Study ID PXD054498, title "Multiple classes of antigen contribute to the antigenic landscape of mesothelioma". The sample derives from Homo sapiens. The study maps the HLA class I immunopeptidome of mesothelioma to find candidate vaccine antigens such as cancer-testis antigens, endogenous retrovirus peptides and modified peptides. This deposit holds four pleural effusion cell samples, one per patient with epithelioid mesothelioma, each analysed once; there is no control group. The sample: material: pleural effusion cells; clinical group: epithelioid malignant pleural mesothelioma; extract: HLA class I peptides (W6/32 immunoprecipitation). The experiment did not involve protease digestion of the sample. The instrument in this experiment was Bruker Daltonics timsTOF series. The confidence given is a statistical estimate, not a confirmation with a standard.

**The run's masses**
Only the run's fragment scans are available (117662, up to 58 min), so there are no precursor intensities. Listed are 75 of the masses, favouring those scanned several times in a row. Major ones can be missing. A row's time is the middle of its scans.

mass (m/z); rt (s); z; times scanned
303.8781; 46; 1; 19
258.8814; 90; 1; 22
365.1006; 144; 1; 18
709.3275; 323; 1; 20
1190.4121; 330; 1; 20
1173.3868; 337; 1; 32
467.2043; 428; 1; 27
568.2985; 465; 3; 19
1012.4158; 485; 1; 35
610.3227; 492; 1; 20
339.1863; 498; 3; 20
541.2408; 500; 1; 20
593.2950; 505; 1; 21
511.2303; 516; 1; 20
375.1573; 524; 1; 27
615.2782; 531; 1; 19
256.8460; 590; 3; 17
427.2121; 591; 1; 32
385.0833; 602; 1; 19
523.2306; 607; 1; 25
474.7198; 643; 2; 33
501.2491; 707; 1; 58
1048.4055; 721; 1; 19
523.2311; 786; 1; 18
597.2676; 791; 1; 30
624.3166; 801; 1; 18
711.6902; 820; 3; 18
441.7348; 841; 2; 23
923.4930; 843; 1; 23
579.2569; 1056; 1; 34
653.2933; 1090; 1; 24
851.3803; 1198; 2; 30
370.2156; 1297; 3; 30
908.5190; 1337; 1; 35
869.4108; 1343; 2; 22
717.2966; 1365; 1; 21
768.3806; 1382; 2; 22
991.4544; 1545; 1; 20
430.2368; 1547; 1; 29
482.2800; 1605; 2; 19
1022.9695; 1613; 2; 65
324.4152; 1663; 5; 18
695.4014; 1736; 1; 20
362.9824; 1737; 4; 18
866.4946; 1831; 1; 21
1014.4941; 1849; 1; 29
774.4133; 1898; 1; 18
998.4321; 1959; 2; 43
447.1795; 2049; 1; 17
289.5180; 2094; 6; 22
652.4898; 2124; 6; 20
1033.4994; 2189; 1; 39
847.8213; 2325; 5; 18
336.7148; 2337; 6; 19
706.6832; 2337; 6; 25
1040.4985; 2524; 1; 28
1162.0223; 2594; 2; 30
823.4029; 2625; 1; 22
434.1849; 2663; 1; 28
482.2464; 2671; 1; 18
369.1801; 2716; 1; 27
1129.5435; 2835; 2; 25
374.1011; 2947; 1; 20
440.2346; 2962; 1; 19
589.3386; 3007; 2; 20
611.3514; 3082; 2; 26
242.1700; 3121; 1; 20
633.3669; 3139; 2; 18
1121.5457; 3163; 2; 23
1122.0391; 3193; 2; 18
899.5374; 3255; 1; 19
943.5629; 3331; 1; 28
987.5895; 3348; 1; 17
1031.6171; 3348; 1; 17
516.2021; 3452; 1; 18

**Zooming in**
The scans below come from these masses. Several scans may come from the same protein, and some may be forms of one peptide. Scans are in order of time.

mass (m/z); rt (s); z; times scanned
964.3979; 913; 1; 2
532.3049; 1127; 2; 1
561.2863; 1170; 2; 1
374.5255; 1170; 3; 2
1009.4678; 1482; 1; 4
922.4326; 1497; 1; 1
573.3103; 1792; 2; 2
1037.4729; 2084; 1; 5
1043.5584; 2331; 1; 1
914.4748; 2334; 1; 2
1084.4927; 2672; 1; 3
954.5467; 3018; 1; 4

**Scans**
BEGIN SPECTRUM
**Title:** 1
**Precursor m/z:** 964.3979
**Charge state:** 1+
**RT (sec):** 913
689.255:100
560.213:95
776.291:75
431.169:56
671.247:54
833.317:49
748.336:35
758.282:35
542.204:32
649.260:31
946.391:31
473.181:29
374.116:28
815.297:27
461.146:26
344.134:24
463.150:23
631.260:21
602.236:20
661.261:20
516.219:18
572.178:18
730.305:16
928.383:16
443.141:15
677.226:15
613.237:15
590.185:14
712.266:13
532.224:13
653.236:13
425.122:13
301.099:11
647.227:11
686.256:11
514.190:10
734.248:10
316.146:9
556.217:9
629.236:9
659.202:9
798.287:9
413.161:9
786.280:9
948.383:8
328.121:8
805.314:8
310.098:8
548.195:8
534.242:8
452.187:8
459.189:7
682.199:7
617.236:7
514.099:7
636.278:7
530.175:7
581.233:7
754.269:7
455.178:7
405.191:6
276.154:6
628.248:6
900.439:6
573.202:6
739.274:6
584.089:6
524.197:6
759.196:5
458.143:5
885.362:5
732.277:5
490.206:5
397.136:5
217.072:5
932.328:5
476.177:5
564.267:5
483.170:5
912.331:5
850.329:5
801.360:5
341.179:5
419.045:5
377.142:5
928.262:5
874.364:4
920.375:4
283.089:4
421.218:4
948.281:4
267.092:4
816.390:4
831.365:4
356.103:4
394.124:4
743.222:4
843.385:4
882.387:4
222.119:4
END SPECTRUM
Candidate sequences:
* SEVDEESGL (99%)
Protein: Zinc finger protein 638 (ZNF638, Q14966)
Ions assigned:
217.072 b2
276.154 y3
316.146 b3
356.103 int. DEE-H2O
374.116 int. DEE
405.191 y4
413.161 b4-H2O
431.169 b4
461.146 int. DEES
473.181 int. EVDE
516.219 y5-H2O
532.224 a5
534.242 y5
542.204 b5-H2O
560.213 b5
631.260 y6-H2O
649.260 y6
661.261 a6
671.247 b6-H2O
689.255 b6
730.305 y7-H2O
748.336 y7
758.282 b7-H2O
776.291 b7
805.314 a8
815.297 b8-H2O
833.317 b8
946.391 prec-H2O

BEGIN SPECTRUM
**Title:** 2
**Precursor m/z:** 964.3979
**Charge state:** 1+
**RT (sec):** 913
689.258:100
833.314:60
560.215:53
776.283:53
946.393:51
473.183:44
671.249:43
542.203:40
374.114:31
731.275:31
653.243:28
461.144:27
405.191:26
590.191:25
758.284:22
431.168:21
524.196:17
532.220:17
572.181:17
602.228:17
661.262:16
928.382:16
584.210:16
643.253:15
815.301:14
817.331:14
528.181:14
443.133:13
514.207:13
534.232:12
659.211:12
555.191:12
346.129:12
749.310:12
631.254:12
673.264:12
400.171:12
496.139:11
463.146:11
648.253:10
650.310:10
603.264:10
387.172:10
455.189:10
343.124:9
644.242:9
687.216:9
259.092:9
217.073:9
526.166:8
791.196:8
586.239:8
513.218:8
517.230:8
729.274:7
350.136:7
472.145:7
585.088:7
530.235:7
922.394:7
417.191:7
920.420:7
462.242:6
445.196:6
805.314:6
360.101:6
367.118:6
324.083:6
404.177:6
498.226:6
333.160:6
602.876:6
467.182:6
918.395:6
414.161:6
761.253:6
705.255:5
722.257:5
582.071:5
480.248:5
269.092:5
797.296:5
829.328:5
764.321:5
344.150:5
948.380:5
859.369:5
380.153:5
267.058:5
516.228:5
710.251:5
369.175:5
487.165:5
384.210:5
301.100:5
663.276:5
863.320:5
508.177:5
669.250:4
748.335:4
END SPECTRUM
Same precursor as scan 1 and at about the same time. The peaks in common include that scan's b4, b5, b6, b7, b8, y4, y5 and y7.
Candidate sequences:
* SEVDEESGL (99%)
Protein: Zinc finger protein 638 (ZNF638, Q14966)
Ions assigned:
217.073 b2
374.114 int. DEE
387.172 y4-H2O
405.191 y4
431.168 b4
461.144 int. DEES
473.183 int. EVDE
516.228 y5-H2O
532.220 a5
534.232 y5
542.203 b5-H2O
560.215 b5
631.254 y6-H2O
661.262 a6
671.249 b6-H2O
689.258 b6
748.335 y7
758.284 b7-H2O
776.283 b7
805.314 a8
815.301 b8-H2O
833.314 b8
859.369 y8-H2O
946.393 prec-H2O

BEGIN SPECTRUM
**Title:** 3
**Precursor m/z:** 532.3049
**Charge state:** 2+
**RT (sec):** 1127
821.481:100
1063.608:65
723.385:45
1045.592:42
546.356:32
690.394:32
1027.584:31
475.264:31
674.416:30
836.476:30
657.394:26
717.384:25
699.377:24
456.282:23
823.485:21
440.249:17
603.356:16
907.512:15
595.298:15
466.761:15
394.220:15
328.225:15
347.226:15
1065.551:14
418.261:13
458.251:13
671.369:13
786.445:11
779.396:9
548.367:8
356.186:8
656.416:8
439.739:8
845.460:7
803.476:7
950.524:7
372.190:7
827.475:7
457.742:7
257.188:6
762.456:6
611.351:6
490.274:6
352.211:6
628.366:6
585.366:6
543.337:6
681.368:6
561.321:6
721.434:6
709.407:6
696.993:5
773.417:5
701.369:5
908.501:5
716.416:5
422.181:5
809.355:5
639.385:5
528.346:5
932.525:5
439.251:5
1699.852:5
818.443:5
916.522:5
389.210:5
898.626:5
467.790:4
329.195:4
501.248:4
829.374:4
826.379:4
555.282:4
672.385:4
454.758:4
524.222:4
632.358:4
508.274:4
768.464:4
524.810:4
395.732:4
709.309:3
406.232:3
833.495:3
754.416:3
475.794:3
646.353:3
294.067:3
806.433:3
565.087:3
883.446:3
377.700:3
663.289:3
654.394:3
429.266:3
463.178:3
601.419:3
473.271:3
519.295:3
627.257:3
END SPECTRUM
Candidate sequences:
* ELFQKAKSL (99%)
Protein: Serine-protein kinase ATM (ATM, Q13315)
Ions assigned:
329.195 y6-NH3^2
347.226 y3
372.190 b3-H2O
389.210 int. LFQ
418.261 y4
456.282 int. QKAK
458.251 b8-NH3^2
466.761 b8^2
467.790 y8^2
475.264 int. FQKA
528.346 y5-H2O
546.356 y5
646.353 b5
656.416 y6-H2O
657.394 y6-NH3
674.416 y6
699.377 b6-H2O
717.384 b6
803.476 y7-H2O
821.481 y7
827.475 b7-H2O
932.525 b8
1063.608 prec

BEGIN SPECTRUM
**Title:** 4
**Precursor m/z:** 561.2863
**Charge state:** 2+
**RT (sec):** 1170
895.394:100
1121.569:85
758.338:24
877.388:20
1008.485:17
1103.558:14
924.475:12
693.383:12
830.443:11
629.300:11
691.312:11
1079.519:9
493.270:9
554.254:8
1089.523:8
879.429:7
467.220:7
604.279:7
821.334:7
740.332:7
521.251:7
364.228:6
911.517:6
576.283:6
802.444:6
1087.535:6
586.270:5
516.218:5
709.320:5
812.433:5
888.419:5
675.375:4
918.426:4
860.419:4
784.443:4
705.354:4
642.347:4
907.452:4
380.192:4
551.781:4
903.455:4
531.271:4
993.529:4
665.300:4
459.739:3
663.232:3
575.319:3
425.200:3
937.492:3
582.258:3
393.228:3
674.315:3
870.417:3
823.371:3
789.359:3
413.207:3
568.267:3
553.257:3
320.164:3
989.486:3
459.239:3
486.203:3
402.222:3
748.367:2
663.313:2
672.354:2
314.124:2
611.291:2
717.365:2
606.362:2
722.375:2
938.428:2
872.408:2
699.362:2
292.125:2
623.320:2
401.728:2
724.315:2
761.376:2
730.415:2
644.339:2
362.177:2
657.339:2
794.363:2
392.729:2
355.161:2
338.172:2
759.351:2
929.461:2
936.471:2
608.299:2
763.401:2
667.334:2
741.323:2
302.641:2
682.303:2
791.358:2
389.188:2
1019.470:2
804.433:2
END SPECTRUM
Candidate sequences:
* IIHEISHSW (99%)
Protein: Aminopeptidase B (RNPEP, Q9H4A4)
Ions assigned:
292.125 y2
362.177 int. IHE-H2O
364.228 b3
380.192 int. IHE
459.239 b8^2
467.220 int. HEIS
493.270 b4
516.218 y4
606.362 b5
611.291 y5-H2O
629.300 y5
675.375 b6-H2O
693.383 b6
740.332 y6-H2O
741.323 y6-H2O iso1
758.338 y6
759.351 y6 iso1
802.444 a7
812.433 b7-H2O
830.443 b7
877.388 y7-H2O
895.394 y7
1008.485 y8
1121.569 prec

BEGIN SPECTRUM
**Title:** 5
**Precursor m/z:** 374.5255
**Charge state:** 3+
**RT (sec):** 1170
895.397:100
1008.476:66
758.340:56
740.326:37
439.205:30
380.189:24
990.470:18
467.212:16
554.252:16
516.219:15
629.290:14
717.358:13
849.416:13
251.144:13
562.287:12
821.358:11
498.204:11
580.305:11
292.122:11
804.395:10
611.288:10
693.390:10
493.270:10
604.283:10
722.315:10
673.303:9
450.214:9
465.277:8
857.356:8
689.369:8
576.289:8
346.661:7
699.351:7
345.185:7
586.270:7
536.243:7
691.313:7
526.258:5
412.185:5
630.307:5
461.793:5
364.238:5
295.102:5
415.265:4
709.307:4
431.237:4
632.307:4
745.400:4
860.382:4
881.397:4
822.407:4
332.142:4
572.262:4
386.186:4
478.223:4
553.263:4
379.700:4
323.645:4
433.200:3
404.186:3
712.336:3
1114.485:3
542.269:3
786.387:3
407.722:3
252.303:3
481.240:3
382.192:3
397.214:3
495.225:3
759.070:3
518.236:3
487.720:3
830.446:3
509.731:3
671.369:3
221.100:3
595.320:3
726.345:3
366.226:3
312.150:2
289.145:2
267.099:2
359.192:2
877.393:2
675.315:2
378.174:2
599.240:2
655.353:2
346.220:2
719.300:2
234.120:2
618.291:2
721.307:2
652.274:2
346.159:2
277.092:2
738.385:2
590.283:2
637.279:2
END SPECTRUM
Same neutral mass as scan 4, in a different charge state and at about the same time. The peaks in common include scan 4's b6, b7, y2, y4, y5, y6, y7 and y8.
Candidate sequences:
* IIHEISHSW (99%)
Protein: Aminopeptidase B (RNPEP, Q9H4A4)
Ions assigned:
251.144 int. IH
292.122 y2
346.220 b3-H2O
364.238 b3
380.189 int. IHE
439.205 y7-H2O^2
465.277 a4
493.270 b4
498.204 y4-H2O
516.219 y4
611.288 y5-H2O
629.290 y5
693.390 b6
740.326 y6-H2O
758.340 y6
830.446 b7
877.393 y7-H2O
895.397 y7
990.470 y8-H2O
1008.476 y8

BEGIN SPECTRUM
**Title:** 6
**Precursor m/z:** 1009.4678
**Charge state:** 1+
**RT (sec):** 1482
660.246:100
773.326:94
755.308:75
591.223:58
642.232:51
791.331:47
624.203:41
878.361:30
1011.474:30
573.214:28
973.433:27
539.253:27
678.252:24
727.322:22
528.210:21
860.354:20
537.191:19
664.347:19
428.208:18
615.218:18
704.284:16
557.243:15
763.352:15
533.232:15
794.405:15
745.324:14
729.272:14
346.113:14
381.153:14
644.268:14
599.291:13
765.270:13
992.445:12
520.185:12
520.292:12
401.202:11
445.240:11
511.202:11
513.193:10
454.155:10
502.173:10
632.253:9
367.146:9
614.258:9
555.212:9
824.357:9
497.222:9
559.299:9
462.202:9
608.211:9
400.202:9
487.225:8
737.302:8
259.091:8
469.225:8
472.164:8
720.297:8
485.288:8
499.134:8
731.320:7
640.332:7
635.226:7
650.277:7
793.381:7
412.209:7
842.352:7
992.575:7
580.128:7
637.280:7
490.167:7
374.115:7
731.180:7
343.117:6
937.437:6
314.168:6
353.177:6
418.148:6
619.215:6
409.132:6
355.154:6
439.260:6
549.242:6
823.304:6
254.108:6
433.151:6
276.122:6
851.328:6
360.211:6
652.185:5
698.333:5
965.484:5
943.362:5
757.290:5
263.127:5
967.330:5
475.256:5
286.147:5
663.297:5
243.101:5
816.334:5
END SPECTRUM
Candidate sequences:
* SEESGTSISL (99%)
Protein: Adrenocortical dysplasia protein homolog (ACD, Q96AP0)
Ions assigned:
346.113 b3
433.151 b4
472.164 b5-H2O
490.167 b5
520.292 y5
559.299 y6-H2O
573.214 b6-H2O
591.223 b6
660.246 b7-H2O
664.347 y7
678.252 b7
773.326 b8-H2O
791.331 b8
793.381 y8
860.354 b9-H2O
878.361 b9
992.445 prec-NH3

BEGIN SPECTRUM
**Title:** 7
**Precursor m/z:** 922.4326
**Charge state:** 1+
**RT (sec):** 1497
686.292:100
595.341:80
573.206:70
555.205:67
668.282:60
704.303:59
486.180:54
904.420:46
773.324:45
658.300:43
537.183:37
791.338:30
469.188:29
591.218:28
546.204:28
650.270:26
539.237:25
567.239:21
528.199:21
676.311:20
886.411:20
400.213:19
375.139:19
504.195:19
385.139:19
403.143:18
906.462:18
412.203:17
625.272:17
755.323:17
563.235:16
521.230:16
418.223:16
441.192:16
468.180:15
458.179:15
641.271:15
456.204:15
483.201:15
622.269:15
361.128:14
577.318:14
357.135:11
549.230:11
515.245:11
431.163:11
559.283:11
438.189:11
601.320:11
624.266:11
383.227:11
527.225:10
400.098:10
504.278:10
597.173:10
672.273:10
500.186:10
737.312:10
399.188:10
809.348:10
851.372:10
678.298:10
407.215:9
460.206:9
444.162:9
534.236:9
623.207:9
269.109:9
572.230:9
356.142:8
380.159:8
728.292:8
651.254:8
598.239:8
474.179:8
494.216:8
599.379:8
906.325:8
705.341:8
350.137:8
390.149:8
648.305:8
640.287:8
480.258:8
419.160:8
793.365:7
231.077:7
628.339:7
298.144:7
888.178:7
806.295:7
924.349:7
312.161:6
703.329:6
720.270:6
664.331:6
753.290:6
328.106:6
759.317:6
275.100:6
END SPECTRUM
Against scan 6, the neutral mass is about 87.04 Da lighter. Recurring here: scan 6's y7 and y8. Shifted by that mass: that scan's b6 to 504.195 (b5 here), b7 to 591.218 (b6 here), b8 to 704.303 (b7 here), b9 to 791.338 (b8 here).
Candidate sequences:
* EESGTSISL (98%)
Protein: Adrenocortical dysplasia protein homolog (ACD, Q96AP0)
Ions assigned:
385.139 b4-H2O
403.143 b4
486.180 b5-H2O
504.195 b5
573.206 b6-H2O
577.318 y6
591.218 b6
664.331 y7
676.311 a7
686.292 b7-H2O
704.303 b7
773.324 b8-H2O
791.338 b8
793.365 y8
904.420 prec-H2O

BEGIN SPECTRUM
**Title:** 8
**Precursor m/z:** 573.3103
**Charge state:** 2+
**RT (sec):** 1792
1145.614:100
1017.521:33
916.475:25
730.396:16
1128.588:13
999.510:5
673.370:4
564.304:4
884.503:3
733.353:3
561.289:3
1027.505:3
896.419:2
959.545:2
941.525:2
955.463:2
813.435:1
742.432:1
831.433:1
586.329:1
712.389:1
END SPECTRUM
Candidate sequences:
* KTWGLRAAGW (99%)
Protein: Transmembrane protein 43 (TMEM43, Q9BTV4)
Ions assigned:
564.304 prec-H2O^2
586.329 b5
673.370 y6
730.396 y7
742.432 b6
884.503 b8
916.475 y8
941.525 b9
999.510 y9-H2O
1017.521 y9
1145.614 prec

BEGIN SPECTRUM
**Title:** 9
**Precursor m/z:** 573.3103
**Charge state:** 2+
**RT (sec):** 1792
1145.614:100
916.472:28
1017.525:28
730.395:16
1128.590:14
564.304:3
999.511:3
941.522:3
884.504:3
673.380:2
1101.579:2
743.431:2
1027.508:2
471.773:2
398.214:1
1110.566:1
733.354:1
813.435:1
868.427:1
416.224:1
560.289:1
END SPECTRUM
Same precursor as scan 8 and at about the same time. The peaks in common include scan 8's b8, b9, y6, y7, y8 and y9.
Candidate sequences:
* KTWGLRAAGW (99%)
Protein: Transmembrane protein 43 (TMEM43, Q9BTV4)
Ions assigned:
398.214 b3-H2O
416.224 b3
560.289 y5
564.304 prec-H2O^2
673.380 y6
730.395 y7
884.504 b8
916.472 y8
941.522 b9
999.511 y9-H2O
1017.525 y9
1145.614 prec

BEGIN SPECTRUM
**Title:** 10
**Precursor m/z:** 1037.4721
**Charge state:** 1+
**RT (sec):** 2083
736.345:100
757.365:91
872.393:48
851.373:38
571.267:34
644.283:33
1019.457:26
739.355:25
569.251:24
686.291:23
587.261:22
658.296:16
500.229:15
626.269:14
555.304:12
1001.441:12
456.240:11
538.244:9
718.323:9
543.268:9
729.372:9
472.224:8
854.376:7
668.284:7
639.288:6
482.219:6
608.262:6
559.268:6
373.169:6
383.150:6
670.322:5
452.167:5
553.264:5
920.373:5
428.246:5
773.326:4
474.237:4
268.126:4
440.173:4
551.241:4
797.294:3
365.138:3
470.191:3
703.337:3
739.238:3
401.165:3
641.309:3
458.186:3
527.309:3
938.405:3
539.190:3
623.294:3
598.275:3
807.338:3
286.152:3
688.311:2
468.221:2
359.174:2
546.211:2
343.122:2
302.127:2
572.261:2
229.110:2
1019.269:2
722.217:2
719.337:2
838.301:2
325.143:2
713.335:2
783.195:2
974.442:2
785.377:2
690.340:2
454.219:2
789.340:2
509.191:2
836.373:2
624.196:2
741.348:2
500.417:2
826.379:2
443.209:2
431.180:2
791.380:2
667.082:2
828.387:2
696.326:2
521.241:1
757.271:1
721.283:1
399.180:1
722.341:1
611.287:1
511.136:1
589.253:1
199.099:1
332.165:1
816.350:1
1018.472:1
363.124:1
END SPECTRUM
Candidate sequences:
* VSDPTSGLDF (99%)
Protein: DENN domain-containing protein 1B (DENND1B, Q6P3S1)
Ions assigned:
302.127 b3
373.169 int. SGLD
399.180 b4
401.165 int. SDPT
456.240 int. PTSGL
482.219 b5-H2O
500.229 b5
538.244 y5
559.268 a6
569.251 b6-H2O
571.267 int. PTSGLD
572.261 int. PTSGLD iso1
587.261 b6
626.269 b7-H2O
639.288 y6
644.283 b7
718.323 y7-H2O
719.337 y7-H2O iso1
729.372 a8
736.345 y7
739.355 b8-H2O
757.365 b8
851.373 y8
854.376 b9-H2O
872.393 b9
938.405 y9
1019.457 prec-H2O

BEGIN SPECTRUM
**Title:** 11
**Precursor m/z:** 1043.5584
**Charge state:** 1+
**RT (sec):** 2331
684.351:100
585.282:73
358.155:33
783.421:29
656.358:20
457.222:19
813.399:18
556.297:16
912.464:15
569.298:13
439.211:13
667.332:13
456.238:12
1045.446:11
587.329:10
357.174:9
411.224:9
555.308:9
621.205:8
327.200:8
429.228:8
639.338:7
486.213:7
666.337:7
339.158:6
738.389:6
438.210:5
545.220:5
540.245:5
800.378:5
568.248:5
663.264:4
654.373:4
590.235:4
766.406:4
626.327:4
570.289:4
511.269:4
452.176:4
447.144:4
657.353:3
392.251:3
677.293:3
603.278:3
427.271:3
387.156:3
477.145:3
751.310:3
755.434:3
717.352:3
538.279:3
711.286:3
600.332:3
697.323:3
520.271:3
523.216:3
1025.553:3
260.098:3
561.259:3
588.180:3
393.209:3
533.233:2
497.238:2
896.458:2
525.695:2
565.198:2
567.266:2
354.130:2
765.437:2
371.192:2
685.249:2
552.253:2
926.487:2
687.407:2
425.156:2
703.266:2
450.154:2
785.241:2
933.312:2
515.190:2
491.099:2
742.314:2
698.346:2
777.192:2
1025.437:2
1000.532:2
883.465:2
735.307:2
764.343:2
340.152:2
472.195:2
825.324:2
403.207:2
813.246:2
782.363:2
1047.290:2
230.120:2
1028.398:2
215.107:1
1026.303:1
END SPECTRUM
Candidate sequences:
* VEEVQVVEL (99%)
Protein: (E3-independent) E2 ubiquitin-conjugating enzyme (UBE2O, Q9C0C9)
Ions assigned:
327.200 int. VQV
339.158 int. EVQ-H2O
357.174 int. EVQ
358.155 b3
429.228 a4
439.211 b4-H2O
456.238 int. EVQV
457.222 b4
486.213 int. EEVQ
567.266 b5-H2O
568.248 b5-NH3
570.289 y5-NH3
585.282 b5
587.329 y5
656.358 a6
657.353 a6 iso1
666.337 b6-H2O
667.332 b6-NH3
684.351 b6
766.406 b7-NH3
783.421 b7
912.464 b8
926.487 y8-H2O
1025.553 prec-H2O

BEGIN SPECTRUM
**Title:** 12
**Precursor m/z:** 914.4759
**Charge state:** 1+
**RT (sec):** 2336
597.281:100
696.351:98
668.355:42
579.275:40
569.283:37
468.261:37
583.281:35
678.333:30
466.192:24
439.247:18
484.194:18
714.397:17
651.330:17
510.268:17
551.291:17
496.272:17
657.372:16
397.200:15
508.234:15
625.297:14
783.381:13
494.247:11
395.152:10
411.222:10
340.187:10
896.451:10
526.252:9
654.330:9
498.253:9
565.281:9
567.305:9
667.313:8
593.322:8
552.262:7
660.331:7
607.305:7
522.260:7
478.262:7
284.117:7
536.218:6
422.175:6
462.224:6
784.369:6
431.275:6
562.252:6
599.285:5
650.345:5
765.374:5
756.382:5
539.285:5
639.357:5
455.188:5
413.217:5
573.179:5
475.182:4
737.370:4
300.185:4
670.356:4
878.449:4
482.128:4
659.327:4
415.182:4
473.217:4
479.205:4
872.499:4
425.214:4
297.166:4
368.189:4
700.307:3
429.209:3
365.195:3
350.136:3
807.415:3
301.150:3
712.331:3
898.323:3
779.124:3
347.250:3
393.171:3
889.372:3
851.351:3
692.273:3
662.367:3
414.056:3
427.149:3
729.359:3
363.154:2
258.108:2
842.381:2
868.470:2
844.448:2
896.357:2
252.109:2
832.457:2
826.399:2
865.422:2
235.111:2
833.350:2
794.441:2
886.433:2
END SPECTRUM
Candidate sequences:
* AEGPELVSL (99%)
Protein: MHC class I polypeptide-related sequence B (MICB, Q29980) (or a close relative)
Ions assigned:
258.108 b3
284.117 int. EGP
300.185 y3-H2O
340.187 int. PEL
397.200 int. GPEL
431.275 y4
439.247 int. PELV
466.192 b5-H2O
484.194 b5
569.283 a6
579.275 b6-H2O
597.281 b6
639.357 y6-H2O
657.372 y6
668.355 a7
678.333 b7-H2O
696.351 b7
714.397 y7
765.374 b8-H2O
783.381 b8
896.451 prec-H2O

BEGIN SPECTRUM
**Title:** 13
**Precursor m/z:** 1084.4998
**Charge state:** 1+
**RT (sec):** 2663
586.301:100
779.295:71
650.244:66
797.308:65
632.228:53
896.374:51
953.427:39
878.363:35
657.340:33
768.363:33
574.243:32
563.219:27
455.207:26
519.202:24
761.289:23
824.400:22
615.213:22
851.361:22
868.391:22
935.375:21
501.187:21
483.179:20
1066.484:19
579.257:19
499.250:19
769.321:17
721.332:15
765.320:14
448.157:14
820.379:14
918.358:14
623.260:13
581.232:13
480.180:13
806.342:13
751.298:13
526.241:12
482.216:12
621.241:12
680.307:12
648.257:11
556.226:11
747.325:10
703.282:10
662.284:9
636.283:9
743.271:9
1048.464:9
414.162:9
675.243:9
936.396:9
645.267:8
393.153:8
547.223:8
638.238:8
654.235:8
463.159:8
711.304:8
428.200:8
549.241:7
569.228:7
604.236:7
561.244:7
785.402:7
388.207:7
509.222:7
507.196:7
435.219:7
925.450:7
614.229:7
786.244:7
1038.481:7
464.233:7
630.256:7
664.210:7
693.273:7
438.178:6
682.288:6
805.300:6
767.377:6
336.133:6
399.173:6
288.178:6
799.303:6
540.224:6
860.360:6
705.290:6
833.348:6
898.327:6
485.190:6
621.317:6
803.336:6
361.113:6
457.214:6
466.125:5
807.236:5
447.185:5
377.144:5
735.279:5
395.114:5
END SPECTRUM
Candidate sequences:
* SETSGGMFVGL (99%)
Protein: Transmembrane protein 43 (TMEM43, Q9BTV4)
Ions assigned:
336.133 int. GMF
393.153 int. GGMF
501.187 b6-H2O
519.202 b6
632.228 b7-H2O
650.244 b7
767.377 y8
769.321 a8
779.295 b8-H2O
797.308 b8
868.391 a9
878.363 b9-H2O
896.374 b9
935.375 b10-H2O
1066.484 prec-H2O

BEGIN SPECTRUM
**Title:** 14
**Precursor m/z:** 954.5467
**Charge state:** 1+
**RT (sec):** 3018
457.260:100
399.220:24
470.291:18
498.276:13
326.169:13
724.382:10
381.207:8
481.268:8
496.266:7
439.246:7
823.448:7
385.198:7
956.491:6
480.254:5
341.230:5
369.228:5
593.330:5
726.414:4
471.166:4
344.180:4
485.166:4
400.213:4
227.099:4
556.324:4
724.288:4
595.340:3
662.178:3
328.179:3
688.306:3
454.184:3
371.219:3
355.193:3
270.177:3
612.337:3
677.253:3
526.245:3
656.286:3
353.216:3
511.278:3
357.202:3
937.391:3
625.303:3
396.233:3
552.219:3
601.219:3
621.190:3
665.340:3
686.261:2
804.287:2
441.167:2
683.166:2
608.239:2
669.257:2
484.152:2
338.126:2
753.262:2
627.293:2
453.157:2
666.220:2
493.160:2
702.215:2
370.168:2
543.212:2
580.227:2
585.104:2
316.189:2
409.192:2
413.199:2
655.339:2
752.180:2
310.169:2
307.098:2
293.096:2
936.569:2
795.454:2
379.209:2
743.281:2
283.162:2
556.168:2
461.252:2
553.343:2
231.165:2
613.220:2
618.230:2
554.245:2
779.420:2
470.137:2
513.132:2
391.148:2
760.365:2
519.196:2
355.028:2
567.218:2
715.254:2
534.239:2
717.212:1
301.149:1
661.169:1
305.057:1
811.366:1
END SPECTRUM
Candidate sequences:
* VELGVPEVL (98%)
Protein: GAS2-like protein 1 (GAS2L1, Q99501)
Ions assigned:
227.099 int. PE
231.165 y2
270.177 int. LGV
326.169 int. VPE
371.219 a4
381.207 b4-H2O
399.220 b4
439.246 y4-H2O
457.260 y4
470.291 a5
498.276 b5
556.324 y5
595.340 b6
724.382 b7
726.414 y7
795.454 a8
823.448 b8

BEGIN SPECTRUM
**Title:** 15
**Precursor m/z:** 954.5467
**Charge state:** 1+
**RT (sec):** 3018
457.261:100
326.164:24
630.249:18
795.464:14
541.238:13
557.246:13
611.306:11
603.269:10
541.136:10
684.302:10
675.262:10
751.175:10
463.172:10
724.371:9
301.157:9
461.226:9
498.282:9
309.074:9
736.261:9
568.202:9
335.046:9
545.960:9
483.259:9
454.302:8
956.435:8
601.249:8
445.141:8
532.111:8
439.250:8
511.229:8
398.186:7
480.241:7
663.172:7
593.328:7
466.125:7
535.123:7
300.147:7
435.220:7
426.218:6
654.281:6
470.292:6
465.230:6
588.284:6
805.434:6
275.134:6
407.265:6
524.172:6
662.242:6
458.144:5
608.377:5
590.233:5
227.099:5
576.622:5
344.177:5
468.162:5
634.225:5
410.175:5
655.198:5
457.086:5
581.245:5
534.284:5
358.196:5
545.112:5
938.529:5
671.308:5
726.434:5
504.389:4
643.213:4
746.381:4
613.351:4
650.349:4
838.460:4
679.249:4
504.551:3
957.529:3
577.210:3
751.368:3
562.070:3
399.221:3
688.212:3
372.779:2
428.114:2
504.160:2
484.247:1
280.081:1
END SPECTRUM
Same precursor as scan 14 and at about the same time. Recurring here: scan 14's b4, b5 and y4.
Candidate sequences:
* VELGVPEVL (99%)
Protein: GAS2-like protein 1 (GAS2L1, Q99501)
Ions assigned:
326.164 int. VPE
399.221 b4
439.250 y4-H2O
457.261 y4
470.292 a5
498.282 b5
613.351 y6
726.434 y7
805.434 b8-H2O

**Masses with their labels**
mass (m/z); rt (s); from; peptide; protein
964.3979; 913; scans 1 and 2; SEVDEESGL; ZNF638
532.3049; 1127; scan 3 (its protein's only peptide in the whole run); ELFQKAKSL; ATM (rests on one peptide)
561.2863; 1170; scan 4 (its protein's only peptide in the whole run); IIHEISHSW; RNPEP (rests on one peptide)
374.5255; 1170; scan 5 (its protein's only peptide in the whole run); IIHEISHSW; RNPEP (rests on one peptide)
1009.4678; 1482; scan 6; SEESGTSISL; ACD
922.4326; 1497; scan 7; EESGTSISL; ACD
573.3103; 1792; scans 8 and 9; KTWGLRAAGW; TMEM43
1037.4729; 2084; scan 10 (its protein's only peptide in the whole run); VSDPTSGLDF; DENND1B (rests on one peptide)
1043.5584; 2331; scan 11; VEEVQVVEL; UBE2O
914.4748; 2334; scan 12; AEGPELVSL; MICB (or a close relative)
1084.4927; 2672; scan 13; SETSGGMFVGL; TMEM43
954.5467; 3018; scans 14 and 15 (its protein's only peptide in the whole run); VELGVPEVL; GAS2L1 (rests on one peptide)

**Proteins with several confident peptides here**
- Scans 6 and 7: 2 peptides of Adrenocortical dysplasia protein homolog (ACD, Q96AP0). These scans cover residues 287-296 of its 458 residues.
- Scans 8, 9 and 13: 2 peptides of Transmembrane protein 43 (TMEM43, Q9BTV4). These scans cover residues 30-40 and 307-316 of its 400 residues.